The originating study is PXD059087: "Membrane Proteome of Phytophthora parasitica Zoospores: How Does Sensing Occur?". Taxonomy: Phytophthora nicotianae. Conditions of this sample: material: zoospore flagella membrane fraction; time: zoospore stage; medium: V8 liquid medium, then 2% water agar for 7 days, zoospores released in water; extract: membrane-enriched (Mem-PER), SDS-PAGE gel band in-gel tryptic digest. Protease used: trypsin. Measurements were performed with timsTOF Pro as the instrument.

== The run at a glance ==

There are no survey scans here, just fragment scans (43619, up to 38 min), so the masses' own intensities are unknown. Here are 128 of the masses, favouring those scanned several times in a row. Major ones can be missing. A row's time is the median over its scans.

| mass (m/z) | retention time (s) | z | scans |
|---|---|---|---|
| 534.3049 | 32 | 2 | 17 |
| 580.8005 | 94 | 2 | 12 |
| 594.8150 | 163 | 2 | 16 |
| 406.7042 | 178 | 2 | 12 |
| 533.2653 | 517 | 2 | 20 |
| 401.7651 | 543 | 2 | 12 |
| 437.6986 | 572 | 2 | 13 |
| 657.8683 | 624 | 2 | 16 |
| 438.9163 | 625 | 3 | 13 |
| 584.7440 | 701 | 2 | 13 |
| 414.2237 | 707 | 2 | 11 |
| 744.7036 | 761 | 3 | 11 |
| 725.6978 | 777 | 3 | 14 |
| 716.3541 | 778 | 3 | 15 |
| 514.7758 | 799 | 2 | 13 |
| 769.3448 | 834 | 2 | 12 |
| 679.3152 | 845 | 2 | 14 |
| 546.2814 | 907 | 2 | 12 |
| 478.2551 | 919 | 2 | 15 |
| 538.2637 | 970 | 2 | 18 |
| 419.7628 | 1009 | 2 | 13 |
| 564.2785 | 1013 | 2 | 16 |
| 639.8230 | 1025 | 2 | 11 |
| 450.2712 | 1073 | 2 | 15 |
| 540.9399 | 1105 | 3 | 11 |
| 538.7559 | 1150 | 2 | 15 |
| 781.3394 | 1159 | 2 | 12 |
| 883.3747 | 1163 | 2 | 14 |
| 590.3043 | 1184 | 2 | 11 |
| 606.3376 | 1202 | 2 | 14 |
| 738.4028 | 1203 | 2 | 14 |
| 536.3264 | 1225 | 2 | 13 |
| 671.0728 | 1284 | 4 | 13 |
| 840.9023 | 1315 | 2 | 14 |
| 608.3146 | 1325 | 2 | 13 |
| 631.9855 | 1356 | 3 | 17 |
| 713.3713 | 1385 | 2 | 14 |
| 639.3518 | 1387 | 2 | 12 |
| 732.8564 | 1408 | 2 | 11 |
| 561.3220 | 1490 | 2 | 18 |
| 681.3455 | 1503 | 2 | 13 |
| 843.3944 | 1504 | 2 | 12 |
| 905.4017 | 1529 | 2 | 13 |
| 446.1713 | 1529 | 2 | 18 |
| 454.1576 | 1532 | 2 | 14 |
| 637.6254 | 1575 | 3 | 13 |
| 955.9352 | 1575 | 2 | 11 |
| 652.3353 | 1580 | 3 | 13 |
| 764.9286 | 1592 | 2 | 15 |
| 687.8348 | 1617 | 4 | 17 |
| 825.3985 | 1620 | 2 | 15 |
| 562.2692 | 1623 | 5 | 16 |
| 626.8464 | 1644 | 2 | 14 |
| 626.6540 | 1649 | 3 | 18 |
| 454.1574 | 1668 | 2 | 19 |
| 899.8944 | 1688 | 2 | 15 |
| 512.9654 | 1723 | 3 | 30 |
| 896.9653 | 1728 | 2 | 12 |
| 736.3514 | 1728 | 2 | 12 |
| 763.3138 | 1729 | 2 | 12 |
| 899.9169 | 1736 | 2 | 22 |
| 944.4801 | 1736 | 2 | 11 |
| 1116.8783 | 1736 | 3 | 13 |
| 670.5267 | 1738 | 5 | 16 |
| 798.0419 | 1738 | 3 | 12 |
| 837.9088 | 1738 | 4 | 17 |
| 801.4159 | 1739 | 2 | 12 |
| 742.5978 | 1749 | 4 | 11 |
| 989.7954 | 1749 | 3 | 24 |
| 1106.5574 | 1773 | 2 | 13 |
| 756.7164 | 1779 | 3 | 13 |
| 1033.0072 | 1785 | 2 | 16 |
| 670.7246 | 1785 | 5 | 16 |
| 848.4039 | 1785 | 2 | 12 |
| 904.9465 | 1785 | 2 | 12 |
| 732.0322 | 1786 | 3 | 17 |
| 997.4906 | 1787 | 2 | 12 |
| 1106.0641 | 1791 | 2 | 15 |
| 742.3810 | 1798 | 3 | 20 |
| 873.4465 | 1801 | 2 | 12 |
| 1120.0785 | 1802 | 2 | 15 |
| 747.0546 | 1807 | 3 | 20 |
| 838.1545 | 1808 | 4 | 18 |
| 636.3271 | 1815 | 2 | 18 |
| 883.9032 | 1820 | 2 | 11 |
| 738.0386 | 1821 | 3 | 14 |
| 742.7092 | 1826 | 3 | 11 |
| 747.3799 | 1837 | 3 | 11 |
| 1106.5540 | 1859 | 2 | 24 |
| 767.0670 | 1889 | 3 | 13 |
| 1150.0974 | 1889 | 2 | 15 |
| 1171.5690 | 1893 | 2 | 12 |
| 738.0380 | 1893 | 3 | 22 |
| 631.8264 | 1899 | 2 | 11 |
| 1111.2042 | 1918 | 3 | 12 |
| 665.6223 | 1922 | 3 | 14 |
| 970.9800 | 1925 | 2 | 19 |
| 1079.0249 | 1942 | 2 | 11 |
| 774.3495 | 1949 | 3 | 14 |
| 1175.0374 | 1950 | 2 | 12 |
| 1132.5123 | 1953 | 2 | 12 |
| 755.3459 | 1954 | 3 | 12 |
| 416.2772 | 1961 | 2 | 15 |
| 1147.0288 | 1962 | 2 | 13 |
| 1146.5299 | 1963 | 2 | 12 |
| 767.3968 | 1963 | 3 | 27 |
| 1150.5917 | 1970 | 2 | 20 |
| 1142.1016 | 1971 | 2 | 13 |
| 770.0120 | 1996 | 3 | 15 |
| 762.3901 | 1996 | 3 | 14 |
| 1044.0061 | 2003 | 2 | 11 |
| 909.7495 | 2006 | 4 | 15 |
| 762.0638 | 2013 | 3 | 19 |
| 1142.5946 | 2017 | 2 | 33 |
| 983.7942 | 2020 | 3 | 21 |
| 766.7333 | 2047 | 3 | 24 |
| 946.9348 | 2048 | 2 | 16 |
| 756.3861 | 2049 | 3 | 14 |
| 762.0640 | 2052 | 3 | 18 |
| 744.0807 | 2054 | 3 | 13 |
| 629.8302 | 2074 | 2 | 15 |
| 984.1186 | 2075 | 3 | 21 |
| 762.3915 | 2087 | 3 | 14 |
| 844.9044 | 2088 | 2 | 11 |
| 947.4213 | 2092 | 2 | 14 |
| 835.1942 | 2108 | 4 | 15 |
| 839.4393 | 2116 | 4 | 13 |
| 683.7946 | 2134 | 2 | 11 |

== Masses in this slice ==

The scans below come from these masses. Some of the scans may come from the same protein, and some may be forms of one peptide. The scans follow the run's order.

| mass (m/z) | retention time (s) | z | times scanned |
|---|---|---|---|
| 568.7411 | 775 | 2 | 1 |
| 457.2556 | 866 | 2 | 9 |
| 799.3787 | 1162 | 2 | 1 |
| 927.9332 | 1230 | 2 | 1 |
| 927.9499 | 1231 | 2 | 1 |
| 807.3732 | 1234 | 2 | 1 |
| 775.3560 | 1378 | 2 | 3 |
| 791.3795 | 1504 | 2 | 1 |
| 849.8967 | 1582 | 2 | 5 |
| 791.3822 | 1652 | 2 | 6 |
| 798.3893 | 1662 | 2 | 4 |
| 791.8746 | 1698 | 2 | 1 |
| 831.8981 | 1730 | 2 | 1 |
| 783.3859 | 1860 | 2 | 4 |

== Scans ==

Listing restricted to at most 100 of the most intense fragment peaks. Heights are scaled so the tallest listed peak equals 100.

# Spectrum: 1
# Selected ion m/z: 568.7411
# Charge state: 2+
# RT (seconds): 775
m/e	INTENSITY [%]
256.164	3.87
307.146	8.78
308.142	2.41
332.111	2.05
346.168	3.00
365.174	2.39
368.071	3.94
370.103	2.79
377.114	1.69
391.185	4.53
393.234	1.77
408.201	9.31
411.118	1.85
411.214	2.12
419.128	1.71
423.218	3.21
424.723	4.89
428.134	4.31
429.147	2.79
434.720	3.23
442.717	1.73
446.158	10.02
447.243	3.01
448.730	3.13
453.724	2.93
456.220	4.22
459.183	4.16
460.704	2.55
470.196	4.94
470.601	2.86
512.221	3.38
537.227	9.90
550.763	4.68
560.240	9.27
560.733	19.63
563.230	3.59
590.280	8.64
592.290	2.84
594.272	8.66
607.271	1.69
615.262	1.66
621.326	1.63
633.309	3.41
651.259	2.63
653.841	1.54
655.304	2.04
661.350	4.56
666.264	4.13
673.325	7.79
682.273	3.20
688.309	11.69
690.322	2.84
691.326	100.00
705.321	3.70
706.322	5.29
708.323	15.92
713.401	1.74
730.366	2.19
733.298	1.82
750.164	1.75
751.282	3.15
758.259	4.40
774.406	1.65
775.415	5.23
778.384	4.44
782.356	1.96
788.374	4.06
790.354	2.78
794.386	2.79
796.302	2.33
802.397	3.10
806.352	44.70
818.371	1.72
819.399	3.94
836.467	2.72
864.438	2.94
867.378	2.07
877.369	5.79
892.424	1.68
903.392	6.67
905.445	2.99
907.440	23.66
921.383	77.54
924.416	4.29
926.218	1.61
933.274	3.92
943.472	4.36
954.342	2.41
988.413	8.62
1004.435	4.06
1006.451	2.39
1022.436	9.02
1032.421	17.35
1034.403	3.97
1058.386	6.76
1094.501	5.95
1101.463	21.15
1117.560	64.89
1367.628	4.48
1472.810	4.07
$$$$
Plausible peptides:
1) NTDDPWTC[Carbamidomethyl]K, probability 0.99
From: Uncharacterized protein (AM587_10017768, A0A0W8BZQ0)
Identified fragments: 691.326 is y5; 921.383 is y7; 806.352 is y6; 446.158 is b4; 408.201 is y3; 1022.436 is y8; 307.146 is y2; 594.272 is y4; 673.325 is y5-H2O; 428.134 is b4-H2O; 1004.435 is y8-H2O; 346.168 is y5++; 332.111 is internal-TDD

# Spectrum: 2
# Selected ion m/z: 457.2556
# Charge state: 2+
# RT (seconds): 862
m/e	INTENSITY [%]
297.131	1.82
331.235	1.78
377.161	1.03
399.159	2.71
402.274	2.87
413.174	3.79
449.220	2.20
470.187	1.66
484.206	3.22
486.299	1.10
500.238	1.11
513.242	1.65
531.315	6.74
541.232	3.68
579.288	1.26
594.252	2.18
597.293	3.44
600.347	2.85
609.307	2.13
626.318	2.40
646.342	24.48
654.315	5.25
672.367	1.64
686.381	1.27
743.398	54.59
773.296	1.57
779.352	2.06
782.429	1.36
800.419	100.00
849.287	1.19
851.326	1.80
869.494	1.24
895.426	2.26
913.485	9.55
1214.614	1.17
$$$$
Plausible peptides:
1) IGPDEAALK, probability 0.99
From: Uncharacterized protein (AM587_10017768, A0A0W8BZQ0)
Identified fragments: 800.419 is y8; 743.398 is y7; 646.342 is y6; 531.315 is y5; 654.315 is b7; 597.293 is internal-PDEAAL; 484.206 is internal-PDEAA; 402.274 is y4; 626.318 is a7; 331.235 is y3

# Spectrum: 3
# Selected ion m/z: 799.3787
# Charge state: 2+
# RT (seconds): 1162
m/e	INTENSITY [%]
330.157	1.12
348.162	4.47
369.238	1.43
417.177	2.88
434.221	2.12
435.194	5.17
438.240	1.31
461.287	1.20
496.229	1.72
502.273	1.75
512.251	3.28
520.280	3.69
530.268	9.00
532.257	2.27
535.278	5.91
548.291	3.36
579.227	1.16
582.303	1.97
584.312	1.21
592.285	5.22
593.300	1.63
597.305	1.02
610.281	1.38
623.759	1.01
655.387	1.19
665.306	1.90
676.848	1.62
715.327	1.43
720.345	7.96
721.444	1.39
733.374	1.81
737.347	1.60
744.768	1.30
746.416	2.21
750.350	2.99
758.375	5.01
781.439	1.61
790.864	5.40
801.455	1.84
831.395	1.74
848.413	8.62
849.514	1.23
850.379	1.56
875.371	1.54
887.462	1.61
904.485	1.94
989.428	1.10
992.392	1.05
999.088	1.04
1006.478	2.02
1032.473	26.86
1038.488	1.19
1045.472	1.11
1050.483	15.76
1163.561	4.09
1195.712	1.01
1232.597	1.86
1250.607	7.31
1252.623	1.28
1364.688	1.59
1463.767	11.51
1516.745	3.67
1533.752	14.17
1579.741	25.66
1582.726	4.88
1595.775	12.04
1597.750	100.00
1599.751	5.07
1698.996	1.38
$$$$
Plausible peptides:
1) M[Oxidation]SLSLW[Oxidation]QQGTC[Carbamidomethyl]VR, probability 0.90
From: Uncharacterized protein (AM587_10017768, A0A0W8BZQ0)
Identified fragments: 1597.750 is parent; 1032.473 is y8-H2O; 1050.483 is y8; 530.268 is b5-H2O; 848.413 is y7; 720.345 is y6; 1250.607 is y10; 535.278 is y4; 790.864 is parent-NH3++; 592.285 is y5; 435.194 is b4; 348.162 is b3; 1163.561 is y9; 750.350 is b6; 417.177 is b4-H2O; 434.221 is y3; 1006.478 is b8; 1232.597 is y10-H2O; 831.395 is y7-NH3; 330.157 is b3-H2O; 1045.472 is b9-H2O; 989.428 is b8-NH3

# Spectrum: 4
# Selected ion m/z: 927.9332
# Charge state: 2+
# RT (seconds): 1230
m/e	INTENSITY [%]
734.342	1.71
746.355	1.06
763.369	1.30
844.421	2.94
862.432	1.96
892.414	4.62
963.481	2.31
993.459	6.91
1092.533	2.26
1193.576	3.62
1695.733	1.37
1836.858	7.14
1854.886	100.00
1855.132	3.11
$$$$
Plausible peptides:
1) FGLESQTVTGTTDQQSR, probability 0.90
From: a variant or close relative of Uncharacterized protein (AM587_10017768, A0A0W8BZQ0)
Identified fragments: 1854.886 is parent; 993.459 is y9; 892.414 is y8; 1193.576 is y11; 844.421 is b8-H2O; 963.481 is b9; 1092.533 is y10; 862.432 is b8; 734.342 is y6; 763.369 is b7

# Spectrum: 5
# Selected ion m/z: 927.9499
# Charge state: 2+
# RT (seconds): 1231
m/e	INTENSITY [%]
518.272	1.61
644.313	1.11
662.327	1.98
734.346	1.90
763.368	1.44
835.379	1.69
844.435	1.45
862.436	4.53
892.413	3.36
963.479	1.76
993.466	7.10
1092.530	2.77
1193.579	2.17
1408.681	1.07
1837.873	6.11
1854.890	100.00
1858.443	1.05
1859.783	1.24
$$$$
Same precursor as scan 4 and at about the same time. Recurring here: scan 4's b7, b8, b9, y6, y8, y9, y10 and y11.
Plausible peptides:
1) FGLESQTVTGTTDQQSR, probability 0.99
From: a variant or close relative of Uncharacterized protein (AM587_10017768, A0A0W8BZQ0)
Identified fragments: 1854.890 is parent; 993.466 is y9; 862.436 is b8; 892.413 is y8; 1092.530 is y10; 1193.579 is y11; 662.327 is b6; 734.346 is y6; 963.479 is b9; 835.379 is y7; 518.272 is y4; 844.435 is b8-H2O; 763.368 is b7; 644.313 is b6-H2O; 1408.681 is y13

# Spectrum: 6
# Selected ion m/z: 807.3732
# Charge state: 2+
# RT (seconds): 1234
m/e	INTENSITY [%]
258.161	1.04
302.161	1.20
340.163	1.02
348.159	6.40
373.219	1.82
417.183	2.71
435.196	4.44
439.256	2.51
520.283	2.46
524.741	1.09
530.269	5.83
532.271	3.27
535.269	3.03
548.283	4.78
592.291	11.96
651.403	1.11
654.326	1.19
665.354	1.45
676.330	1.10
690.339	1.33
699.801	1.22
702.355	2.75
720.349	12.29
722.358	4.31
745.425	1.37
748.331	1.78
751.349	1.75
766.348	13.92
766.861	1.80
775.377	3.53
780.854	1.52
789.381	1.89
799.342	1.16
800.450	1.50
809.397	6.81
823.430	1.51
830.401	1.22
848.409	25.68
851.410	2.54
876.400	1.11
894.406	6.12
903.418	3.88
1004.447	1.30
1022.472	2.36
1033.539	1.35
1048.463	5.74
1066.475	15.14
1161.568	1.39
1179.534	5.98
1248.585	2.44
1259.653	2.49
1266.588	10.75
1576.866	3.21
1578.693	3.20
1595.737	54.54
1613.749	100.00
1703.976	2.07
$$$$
Compared with scan 3, the neutral mass is about 15.99 Da heavier. Recurring here: that scan's b3, b4, y4, y5, y6 and y7. Shifted by that mass: that scan's b6 to 766.348, b8 to 1022.472, y8 to 1066.475, y10 to 1266.588.
Plausible peptides:
1) M[Oxidation]SLSLW[Dioxidation]QQGTC[Carbamidomethyl]VR, probability 0.90
From: Uncharacterized protein (AM587_10017768, A0A0W8BZQ0)
Identified fragments: 1613.749 is parent; 848.409 is y7; 1066.475 is y8; 766.348 is b6; 720.349 is y6; 592.291 is y5; 1266.588 is y10; 348.159 is b3; 894.406 is b7; 530.269 is b5-H2O; 1048.463 is y8-H2O; 548.283 is b5; 435.196 is b4; 775.377 is parent-CH4SO++; 535.269 is y4; 417.183 is b4-H2O; 520.283 is a5; 1248.585 is y10-H2O; 1022.472 is b8; 748.331 is b6-H2O; 1161.568 is y9-H2O; 690.339 is y11++; 1004.447 is b8-H2O; 830.401 is y7-H2O; 876.400 is b7-H2O; 524.741 is y8-H2O++

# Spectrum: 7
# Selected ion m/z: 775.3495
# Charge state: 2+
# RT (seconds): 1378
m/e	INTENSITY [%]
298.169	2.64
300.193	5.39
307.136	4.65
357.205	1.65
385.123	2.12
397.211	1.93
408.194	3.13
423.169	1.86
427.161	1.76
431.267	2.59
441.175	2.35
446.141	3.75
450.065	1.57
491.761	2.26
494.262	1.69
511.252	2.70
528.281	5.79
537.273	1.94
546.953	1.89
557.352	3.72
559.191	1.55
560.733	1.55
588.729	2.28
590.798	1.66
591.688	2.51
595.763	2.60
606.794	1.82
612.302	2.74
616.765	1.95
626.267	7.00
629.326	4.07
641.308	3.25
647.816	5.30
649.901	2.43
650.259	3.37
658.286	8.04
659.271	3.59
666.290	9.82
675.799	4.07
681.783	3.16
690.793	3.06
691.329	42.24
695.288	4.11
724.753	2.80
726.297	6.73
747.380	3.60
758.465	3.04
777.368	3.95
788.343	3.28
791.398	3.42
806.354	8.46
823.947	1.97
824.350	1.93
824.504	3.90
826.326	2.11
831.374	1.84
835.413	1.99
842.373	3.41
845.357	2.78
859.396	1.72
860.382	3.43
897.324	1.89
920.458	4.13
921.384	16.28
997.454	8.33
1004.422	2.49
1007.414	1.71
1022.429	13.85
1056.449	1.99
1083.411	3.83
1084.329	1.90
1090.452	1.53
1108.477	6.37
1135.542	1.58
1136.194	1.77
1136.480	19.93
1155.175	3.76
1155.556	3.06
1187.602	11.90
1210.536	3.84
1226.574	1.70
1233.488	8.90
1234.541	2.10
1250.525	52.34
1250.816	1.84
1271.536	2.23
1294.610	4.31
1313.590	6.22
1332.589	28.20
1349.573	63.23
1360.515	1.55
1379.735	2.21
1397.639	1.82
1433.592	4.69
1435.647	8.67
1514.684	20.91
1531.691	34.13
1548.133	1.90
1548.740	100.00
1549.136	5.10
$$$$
Relative to scan 1, the neutral mass is about 413.22 Da heavier. The peaks in common include scan 1's y3, y5, y6, y7 and y8.
Plausible peptides:
1) SIVNNTDDPWTC[Carbamidomethyl]K, probability 0.99
From: Uncharacterized protein (AM587_10017768, A0A0W8BZQ0)
Identified fragments: 1349.573 is y11; 1250.525 is y10; 691.329 is y5; 1136.480 is y9; 921.384 is y7; 1022.429 is y8; 666.290 is y11-H2O++; 1233.488 is y10-NH3; 806.354 is y6; 528.281 is b5; 300.193 is b3; 629.326 is b6; 842.373 is b8-NH3; 788.343 is y6-H2O; 408.194 is y3; 612.302 is b6-NH3; 511.252 is b5-NH3; 1004.422 is y8-H2O; 616.765 is y10-H2O++; 397.211 is b4-NH3; 859.396 is b8

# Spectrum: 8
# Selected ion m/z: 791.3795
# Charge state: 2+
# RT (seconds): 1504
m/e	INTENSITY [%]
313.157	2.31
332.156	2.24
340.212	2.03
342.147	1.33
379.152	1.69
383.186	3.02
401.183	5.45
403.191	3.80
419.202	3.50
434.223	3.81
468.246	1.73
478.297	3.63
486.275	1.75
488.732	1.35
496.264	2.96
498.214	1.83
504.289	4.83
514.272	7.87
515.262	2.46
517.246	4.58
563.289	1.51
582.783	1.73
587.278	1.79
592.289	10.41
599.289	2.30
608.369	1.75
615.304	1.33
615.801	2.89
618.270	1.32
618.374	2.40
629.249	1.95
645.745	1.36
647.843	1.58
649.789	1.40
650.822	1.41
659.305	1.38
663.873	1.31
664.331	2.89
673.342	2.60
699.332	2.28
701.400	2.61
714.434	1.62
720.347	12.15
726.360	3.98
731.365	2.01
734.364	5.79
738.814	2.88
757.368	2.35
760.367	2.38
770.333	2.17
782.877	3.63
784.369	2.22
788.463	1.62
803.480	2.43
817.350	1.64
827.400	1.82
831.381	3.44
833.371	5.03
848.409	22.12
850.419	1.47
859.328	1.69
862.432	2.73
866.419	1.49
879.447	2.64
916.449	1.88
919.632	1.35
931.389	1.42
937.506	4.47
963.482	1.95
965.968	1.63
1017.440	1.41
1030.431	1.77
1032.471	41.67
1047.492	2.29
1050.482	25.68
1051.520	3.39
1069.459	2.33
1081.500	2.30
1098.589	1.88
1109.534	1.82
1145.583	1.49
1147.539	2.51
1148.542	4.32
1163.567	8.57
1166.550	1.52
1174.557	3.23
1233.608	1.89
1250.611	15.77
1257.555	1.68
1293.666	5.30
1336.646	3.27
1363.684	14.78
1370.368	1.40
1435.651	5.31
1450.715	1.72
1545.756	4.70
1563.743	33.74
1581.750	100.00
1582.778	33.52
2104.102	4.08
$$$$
Against scan 3, this peptide measures about 16.00 Da lighter. Shared peaks include scan 3's y3, y5, y6, y7, y8, y9 and y10. Shifted by that mass: that scan's b4 to 419.202, b6 to 734.364.
Plausible peptides:
1) MSLSLW[Oxidation]QQGTC[Carbamidomethyl]VR, probability 0.90
From: Uncharacterized protein (AM587_10017768, A0A0W8BZQ0)
Identified fragments: 1581.750 is parent; 1032.471 is y8-H2O; 1050.482 is y8; 848.409 is y7; 1250.611 is y10; 1363.684 is y11; 720.347 is y6; 592.289 is y5; 1163.567 is y9; 514.272 is b5-H2O; 734.364 is b6; 401.183 is b4-H2O; 1148.542 is b10; 434.223 is y3; 782.877 is parent-NH3++; 419.202 is b4; 831.381 is y7-NH3; 673.342 is y11-H2O++; 1047.492 is b9; 1450.715 is y12

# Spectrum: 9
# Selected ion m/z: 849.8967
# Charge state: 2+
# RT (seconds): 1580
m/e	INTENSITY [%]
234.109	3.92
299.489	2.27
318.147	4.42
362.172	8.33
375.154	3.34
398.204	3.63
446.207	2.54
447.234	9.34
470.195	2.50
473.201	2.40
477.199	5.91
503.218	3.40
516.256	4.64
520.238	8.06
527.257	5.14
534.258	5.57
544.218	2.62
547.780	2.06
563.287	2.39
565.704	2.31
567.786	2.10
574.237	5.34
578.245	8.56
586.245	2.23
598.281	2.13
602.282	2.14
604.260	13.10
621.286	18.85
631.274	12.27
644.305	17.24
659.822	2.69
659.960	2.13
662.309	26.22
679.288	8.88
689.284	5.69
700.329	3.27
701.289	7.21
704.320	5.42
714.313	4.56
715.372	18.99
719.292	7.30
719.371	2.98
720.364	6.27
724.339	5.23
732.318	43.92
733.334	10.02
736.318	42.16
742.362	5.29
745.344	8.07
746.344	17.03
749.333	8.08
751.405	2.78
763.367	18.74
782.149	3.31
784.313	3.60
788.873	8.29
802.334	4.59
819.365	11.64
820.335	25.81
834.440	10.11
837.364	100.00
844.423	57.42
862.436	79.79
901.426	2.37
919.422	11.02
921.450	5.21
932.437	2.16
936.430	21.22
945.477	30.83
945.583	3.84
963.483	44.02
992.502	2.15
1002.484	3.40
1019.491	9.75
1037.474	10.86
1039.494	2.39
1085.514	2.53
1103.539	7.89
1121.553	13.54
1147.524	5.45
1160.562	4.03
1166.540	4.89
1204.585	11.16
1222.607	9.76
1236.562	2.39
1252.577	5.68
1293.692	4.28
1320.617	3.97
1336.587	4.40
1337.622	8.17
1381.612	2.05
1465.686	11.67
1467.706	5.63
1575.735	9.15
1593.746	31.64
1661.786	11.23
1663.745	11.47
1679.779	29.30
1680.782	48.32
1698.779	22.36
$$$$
Compared with scan 4, this peptide measures about 156.07 Da lighter. Recurring here: that scan's b7, b8 and b9.
Plausible peptides:
1) FGLESQTVTGTTDQQS, probability 0.99
From: a variant or close relative of Uncharacterized protein (AM587_10017768, A0A0W8BZQ0)
Identified fragments: 837.364 is y8; 862.436 is b8; 844.423 is b8-H2O; 963.483 is b9; 736.318 is y7; 1593.746 is b15; 945.477 is b9-H2O; 662.309 is b6; 820.335 is y8-NH3; 1698.779 is parent; 936.430 is y9; 763.367 is b7; 644.305 is b6-H2O; 746.344 is b7-NH3; 1121.553 is b11; 1465.686 is b14; 1204.585 is b12-H2O; 1037.474 is y10; 834.440 is a8; 1222.607 is b12; 1575.735 is b15-H2O; 679.288 is y6; 578.245 is y5; 362.172 is y3; 1337.622 is b13; 1103.539 is b11-H2O; 719.292 is y7-NH3; 477.199 is y4; 1252.577 is y12; 534.258 is b5; 1147.524 is y11-H2O; 1320.617 is b13-NH3; 234.109 is y2; 1002.484 is b10-H2O; 375.154 is internal-GTTD; 473.201 is internal-TDQQ; 1381.612 is y13

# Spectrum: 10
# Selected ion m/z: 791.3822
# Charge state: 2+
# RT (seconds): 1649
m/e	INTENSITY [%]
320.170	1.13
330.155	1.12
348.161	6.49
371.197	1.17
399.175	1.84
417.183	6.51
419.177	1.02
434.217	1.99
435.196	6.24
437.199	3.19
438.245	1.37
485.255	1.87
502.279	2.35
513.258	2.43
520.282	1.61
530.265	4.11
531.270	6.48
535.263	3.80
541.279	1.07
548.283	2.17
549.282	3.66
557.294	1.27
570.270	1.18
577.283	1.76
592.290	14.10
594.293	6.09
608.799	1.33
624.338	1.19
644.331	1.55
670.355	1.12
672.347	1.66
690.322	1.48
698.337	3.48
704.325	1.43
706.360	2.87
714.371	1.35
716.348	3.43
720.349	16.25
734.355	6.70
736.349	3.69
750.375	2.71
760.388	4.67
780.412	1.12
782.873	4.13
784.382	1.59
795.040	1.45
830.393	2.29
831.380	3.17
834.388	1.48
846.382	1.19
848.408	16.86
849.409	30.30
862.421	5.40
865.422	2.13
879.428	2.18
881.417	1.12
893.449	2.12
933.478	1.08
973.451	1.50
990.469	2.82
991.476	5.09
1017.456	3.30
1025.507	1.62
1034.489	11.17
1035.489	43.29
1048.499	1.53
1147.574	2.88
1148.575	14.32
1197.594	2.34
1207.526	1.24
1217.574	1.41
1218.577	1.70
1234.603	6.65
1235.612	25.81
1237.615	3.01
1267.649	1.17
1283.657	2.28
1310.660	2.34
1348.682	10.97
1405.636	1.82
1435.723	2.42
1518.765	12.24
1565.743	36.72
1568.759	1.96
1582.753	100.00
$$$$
The same precursor as scan 8, but 2 min later. A modification may sit on another residue here, which would move the fragments between the two sites. Shared peaks include scan 8's b6, y3, y5, y6 and y7.
Plausible peptides:
1) M[Oxidation]SLSLWQQGTC[Carbamidomethyl]VR, probability 0.99
From: Uncharacterized protein (AM587_10017768, A0A0W8BZQ0)
Identified fragments: 848.408 is y7; 720.349 is y6; 592.290 is y5; 1034.489 is y8; 734.355 is b6; 1234.603 is y10; 417.183 is b4-H2O; 348.161 is b3; 435.196 is b4; 862.421 is b7; 782.873 is parent-NH3++; 530.265 is b5-H2O; 535.263 is y4; 716.348 is b6-H2O; 1017.456 is y8-NH3; 831.380 is y7-NH3; 1147.574 is y9; 706.360 is a6; 990.469 is b8; 830.393 is y7-H2O; 548.283 is b5; 434.217 is y3; 1218.577 is y10-NH3 isotope; 520.282 is a5; 973.451 is b8-NH3; 1217.574 is y10-NH3; 608.799 is y10-H2O++; 371.197 is b4-CH4SO; 320.170 is a3; 670.355 is b6-CH4SO

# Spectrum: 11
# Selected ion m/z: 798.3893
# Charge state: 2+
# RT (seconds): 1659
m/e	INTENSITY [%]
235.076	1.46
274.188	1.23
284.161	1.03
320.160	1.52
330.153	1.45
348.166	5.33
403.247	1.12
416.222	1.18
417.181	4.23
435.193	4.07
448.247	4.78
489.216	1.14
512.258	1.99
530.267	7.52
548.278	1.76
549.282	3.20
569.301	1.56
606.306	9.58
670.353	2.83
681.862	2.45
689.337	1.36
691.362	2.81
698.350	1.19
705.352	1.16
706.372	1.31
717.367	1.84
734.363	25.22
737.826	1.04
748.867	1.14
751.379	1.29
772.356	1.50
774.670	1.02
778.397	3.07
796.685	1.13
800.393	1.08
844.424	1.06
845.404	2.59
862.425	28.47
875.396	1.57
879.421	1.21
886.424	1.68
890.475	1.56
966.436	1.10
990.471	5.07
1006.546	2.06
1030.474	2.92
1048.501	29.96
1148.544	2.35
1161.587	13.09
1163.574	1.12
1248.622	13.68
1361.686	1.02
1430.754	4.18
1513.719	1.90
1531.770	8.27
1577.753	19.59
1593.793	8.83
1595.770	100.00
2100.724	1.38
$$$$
Relative to scan 3, this peptide measures about 1.98 Da lighter. The peaks in common include scan 3's b4. Moved by the same mass: scan 3's y8 to 1048.501, y9 to 1161.587, y10 to 1248.622.
Plausible peptides:
1) M[Oxidation]SLSLWQQGTC[Propionamide]VR, probability 0.90
From: Uncharacterized protein (AM587_10017768, A0A0W8BZQ0)
Identified fragments: 1595.770 is parent; 1048.501 is y8; 862.425 is b7; 734.363 is b6; 1248.622 is y10; 1161.587 is y9; 606.306 is y5; 530.267 is b5-H2O; 990.471 is b8; 417.181 is b4-H2O; 435.193 is b4; 549.282 is y4; 1030.474 is b9-NH3; 845.404 is y7-NH3; 1148.544 is b10; 548.278 is b5; 235.076 is b2; 330.153 is b3-H2O; 274.188 is y2; 284.161 is b3-CH4SO

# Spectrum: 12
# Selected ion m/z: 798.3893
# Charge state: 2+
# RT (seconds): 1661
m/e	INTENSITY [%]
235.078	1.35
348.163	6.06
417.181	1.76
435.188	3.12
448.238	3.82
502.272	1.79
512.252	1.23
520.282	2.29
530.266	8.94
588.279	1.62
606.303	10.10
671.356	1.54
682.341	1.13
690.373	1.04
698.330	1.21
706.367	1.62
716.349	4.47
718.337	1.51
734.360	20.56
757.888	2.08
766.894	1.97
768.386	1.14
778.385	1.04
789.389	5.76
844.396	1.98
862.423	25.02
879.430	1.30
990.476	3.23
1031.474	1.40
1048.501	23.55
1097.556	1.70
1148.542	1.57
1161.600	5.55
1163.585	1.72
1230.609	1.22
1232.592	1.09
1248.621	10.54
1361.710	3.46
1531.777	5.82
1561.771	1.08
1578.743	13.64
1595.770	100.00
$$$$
Compared with scan 3, this peptide measures about 1.98 Da lighter. The peaks in common include scan 3's b3 and b4. Shifted by that mass: scan 3's y8 to 1048.501, y9 to 1161.600, y10 to 1248.621.
Plausible peptides:
1) M[Oxidation]SLSLWQQGTC[Carbamidomethyl]VR[Methyl], probability 0.90
From: Uncharacterized protein (AM587_10017768, A0A0W8BZQ0)
Identified fragments: 1595.770 is parent; 862.423 is b7; 1048.501 is y8; 734.360 is b6; 1248.621 is y10; 606.303 is y5; 530.266 is b5-H2O; 348.163 is b3; 789.389 is parent-H2O++; 1161.600 is y9; 716.349 is b6-H2O; 448.238 is y3; 1361.710 is y11; 990.476 is b8; 435.188 is b4; 844.396 is b7-H2O; 417.181 is b4-H2O; 706.367 is a6; 1148.542 is b10; 1031.474 is y8-NH3; 235.078 is b2; 1230.609 is y10-H2O

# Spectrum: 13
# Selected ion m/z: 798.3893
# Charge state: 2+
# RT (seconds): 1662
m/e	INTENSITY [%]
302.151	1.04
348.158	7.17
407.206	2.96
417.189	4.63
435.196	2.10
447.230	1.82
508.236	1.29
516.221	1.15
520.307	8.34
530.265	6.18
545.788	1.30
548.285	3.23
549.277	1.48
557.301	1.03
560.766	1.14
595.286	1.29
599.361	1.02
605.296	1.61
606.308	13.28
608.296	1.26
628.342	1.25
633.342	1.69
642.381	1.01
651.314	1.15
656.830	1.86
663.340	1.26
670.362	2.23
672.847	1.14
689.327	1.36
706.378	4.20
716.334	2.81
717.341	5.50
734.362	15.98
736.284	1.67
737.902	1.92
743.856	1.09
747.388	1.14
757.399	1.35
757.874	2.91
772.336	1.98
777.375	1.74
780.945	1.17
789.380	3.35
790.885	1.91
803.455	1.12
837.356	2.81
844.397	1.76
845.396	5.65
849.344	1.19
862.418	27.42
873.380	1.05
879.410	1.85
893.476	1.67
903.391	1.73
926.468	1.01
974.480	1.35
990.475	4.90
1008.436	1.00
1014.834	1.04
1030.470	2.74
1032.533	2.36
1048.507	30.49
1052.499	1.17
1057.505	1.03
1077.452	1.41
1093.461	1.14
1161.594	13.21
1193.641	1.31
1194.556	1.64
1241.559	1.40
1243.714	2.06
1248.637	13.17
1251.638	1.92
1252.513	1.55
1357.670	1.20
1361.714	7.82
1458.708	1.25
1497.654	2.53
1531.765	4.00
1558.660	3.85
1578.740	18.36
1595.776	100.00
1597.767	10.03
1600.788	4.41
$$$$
The same precursor as scan 11 and at about the same time. Shared peaks include scan 11's b6, b7, b8, y4, y5, y8, y9 and y10.
Plausible peptides:
1) M[Oxidation]SLSLWQQGTC[Propionamide]VR, probability 0.70
2) something unlisted, probability 0.30
From: Uncharacterized protein (AM587_10017768, A0A0W8BZQ0), if the peptide is right
Identified fragments: 1595.776 is parent; 1048.507 is y8; 862.418 is b7; 734.362 is b6; 606.308 is y5; 1161.594 is y9; 1248.637 is y10; 1361.714 is y11; 348.158 is b3; 530.265 is b5-H2O; 845.396 is b7-NH3; 717.341 is y6-NH3; 990.475 is b8; 417.189 is b4-H2O; 789.380 is parent-H2O++; 548.285 is b5; 1030.470 is b9-NH3; 670.362 is b6-CH4SO; 435.196 is b4; 844.397 is b7-H2O; 549.277 is y4; 1357.670 is b12-CH4SO; 672.847 is y11-NH3++

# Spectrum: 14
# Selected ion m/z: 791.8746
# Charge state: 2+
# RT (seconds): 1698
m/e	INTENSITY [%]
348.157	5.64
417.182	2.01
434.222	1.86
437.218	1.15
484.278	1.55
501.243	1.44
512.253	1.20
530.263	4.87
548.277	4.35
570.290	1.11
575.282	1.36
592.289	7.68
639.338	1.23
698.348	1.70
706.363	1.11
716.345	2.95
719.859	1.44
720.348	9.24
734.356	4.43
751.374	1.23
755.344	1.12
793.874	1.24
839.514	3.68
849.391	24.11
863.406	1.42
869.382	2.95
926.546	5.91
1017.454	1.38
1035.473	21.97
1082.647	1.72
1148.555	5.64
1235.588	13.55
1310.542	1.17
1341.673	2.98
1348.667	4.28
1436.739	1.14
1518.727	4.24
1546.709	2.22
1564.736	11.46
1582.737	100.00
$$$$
Against scan 10, this peptide measures about 0.98 Da heavier. Shared peaks include scan 10's b3, b5, b6, y3, y5 and y6. Shifted by that mass: scan 10's b7 to 863.406, y7 to 849.391, y8 to 1035.473, y9 to 1148.555, y10 to 1235.588.
Plausible peptides:
1) M[Oxidation]SLSLWQ[Deamidated]QGTC[Carbamidomethyl]VR, probability 0.99
From: Uncharacterized protein (AM587_10017768, A0A0W8BZQ0)
Identified fragments: 1582.737 is parent; 849.391 is y7; 1035.473 is y8; 1235.588 is y10; 720.348 is y6; 592.289 is y5; 1148.555 is y9; 348.157 is b3; 530.263 is b5-H2O; 734.356 is b6; 548.277 is b5; 1348.667 is y11; 716.345 is b6-H2O; 417.182 is b4-H2O; 434.222 is y3; 484.278 is b5-CH4SO; 863.406 is b7; 1017.454 is y8-H2O; 706.363 is a6

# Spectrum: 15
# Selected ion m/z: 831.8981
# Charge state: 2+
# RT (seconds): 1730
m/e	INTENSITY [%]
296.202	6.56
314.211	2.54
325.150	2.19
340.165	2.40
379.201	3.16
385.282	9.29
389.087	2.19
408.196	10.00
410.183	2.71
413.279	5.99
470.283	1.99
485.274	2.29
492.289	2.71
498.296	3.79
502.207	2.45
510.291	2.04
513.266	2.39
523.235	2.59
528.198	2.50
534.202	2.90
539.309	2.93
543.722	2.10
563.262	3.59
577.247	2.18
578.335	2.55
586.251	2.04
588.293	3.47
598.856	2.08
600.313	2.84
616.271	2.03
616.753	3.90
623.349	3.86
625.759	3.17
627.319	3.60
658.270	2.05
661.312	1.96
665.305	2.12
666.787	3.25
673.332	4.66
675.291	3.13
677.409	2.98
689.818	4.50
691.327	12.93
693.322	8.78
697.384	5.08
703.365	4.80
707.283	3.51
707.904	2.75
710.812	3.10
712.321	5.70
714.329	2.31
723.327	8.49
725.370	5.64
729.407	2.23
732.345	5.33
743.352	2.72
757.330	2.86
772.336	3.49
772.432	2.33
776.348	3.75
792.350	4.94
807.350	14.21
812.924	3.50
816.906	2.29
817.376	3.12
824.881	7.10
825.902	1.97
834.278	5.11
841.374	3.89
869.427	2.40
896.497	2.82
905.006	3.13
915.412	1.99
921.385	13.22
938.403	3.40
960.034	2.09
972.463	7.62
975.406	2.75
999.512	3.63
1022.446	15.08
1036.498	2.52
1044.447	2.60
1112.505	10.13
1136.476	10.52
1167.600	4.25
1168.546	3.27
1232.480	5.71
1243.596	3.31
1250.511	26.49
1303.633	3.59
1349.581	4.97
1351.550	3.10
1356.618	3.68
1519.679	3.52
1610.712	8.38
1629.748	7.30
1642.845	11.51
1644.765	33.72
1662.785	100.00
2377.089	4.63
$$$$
Relative to scan 7, the neutral mass is about 113.10 Da heavier. The peaks in common include scan 7's y3, y5, y7, y9, y10 and y11. Shifted by that mass: scan 7's b3 to 413.279 (b4 here).
Plausible peptides:
1) LSIVNNTDDPWTC[Carbamidomethyl]K, probability 0.99
From: Uncharacterized protein (AM587_10017768, A0A0W8BZQ0)
Identified fragments: 1662.785 is parent; 1250.511 is y10; 921.385 is y7; 691.327 is y5; 1136.476 is y9; 408.196 is y3; 385.282 is a4; 723.327 is y12-NH3++; 972.463 is b9; 296.202 is b3-H2O; 413.279 is b4; 1232.480 is y10-H2O; 725.370 is b7-NH3; 1349.581 is y11; 616.753 is y10-H2O++; 623.349 is b6-H2O; 1356.618 is b12; 666.787 is y11-NH3++; 625.759 is y10++; 675.291 is y11++; 314.211 is b3; 577.247 is y4-NH3; 510.291 is b5-NH3

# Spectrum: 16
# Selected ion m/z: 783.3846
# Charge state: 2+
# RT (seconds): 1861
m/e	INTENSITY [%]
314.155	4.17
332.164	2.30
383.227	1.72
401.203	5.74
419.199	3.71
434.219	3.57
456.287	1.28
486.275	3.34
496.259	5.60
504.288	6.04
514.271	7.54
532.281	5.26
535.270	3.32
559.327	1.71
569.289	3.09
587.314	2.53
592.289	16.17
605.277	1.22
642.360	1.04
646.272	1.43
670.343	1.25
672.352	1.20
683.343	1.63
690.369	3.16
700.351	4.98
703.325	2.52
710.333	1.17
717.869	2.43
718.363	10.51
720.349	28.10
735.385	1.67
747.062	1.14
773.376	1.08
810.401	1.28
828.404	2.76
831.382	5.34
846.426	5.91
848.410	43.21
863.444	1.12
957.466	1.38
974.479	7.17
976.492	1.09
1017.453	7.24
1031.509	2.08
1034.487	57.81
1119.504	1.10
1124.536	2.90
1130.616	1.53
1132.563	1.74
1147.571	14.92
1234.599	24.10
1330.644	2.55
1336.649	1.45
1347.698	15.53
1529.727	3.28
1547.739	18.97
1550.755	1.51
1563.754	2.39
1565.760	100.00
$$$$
Against scan 8, this peptide measures about 15.99 Da lighter. Recurring here: that scan's b4, y3, y5, y6 and y7. Moved by the same mass: that scan's b6 to 718.363, b9 to 1031.509, b10 to 1132.563, y8 to 1034.487, y9 to 1147.571.
Plausible peptides:
1) MSLSLWQQGTC[Carbamidomethyl]VR, probability 0.99
From: Uncharacterized protein (AM587_10017768, A0A0W8BZQ0)
Identified fragments: 1565.760 is parent; 1034.487 is y8; 848.410 is y7; 720.349 is y6; 1234.599 is y10; 592.289 is y5; 1347.698 is y11; 1147.571 is y9; 718.363 is b6; 514.271 is b5-H2O; 1017.453 is y8-NH3; 974.479 is b8; 504.288 is a5; 846.426 is b7; 831.382 is y7-NH3; 532.281 is b5; 700.351 is b6-H2O; 314.155 is b3-H2O; 419.199 is b4; 434.219 is y3; 535.270 is y4; 690.369 is a6; 828.404 is b7-H2O; 1330.644 is y11-NH3; 703.325 is y6-NH3; 717.869 is y12++; 332.164 is b3; 1031.509 is b9; 1132.563 is b10; 957.466 is b8-NH3

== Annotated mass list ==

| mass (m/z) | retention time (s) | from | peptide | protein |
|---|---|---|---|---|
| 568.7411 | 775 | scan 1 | NTDDPWTC[Carbamidomethyl]K | Uncharacterized protein (A0A0W8BZQ0) |
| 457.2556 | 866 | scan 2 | IGPDEAALK | Uncharacterized protein (A0A0W8BZQ0) |
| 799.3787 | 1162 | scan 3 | M[Oxidation]SLSLW[Oxidation]QQGTC[Carbamidomethyl]VR | Uncharacterized protein (A0A0W8BZQ0) |
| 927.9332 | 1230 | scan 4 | FGLESQTVTGTTDQQSR | a variant or close relative of Uncharacterized protein (A0A0W8BZQ0) |
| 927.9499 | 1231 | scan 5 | FGLESQTVTGTTDQQSR | a variant or close relative of Uncharacterized protein (A0A0W8BZQ0) |
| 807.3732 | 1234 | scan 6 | M[Oxidation]SLSLW[Dioxidation]QQGTC[Carbamidomethyl]VR | Uncharacterized protein (A0A0W8BZQ0) |
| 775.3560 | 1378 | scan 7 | SIVNNTDDPWTC[Carbamidomethyl]K | Uncharacterized protein (A0A0W8BZQ0) |
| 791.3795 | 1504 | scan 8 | MSLSLW[Oxidation]QQGTC[Carbamidomethyl]VR | Uncharacterized protein (A0A0W8BZQ0) |
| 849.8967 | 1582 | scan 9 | FGLESQTVTGTTDQQS | a variant or close relative of Uncharacterized protein (A0A0W8BZQ0) |
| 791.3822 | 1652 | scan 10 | M[Oxidation]SLSLWQQGTC[Carbamidomethyl]VR | Uncharacterized protein (A0A0W8BZQ0) |
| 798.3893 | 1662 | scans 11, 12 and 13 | M[Oxidation]SLSLWQQGTC[Propionamide]VR | Uncharacterized protein (A0A0W8BZQ0) |
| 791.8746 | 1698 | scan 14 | M[Oxidation]SLSLWQ[Deamidated]QGTC[Carbamidomethyl]VR | Uncharacterized protein (A0A0W8BZQ0) |
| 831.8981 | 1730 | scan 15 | LSIVNNTDDPWTC[Carbamidomethyl]K | Uncharacterized protein (A0A0W8BZQ0) |
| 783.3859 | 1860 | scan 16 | MSLSLWQQGTC[Carbamidomethyl]VR | Uncharacterized protein (A0A0W8BZQ0) |

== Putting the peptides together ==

- Scans 1, 2, 3, 4, 5, 6, 7, 8, 9, 10, 11, 12, 14, 15 and 16: 7 peptides of Uncharacterized protein (AM587_10017768, A0A0W8BZQ0) or of its close relatives. Scan 13 may belong here too.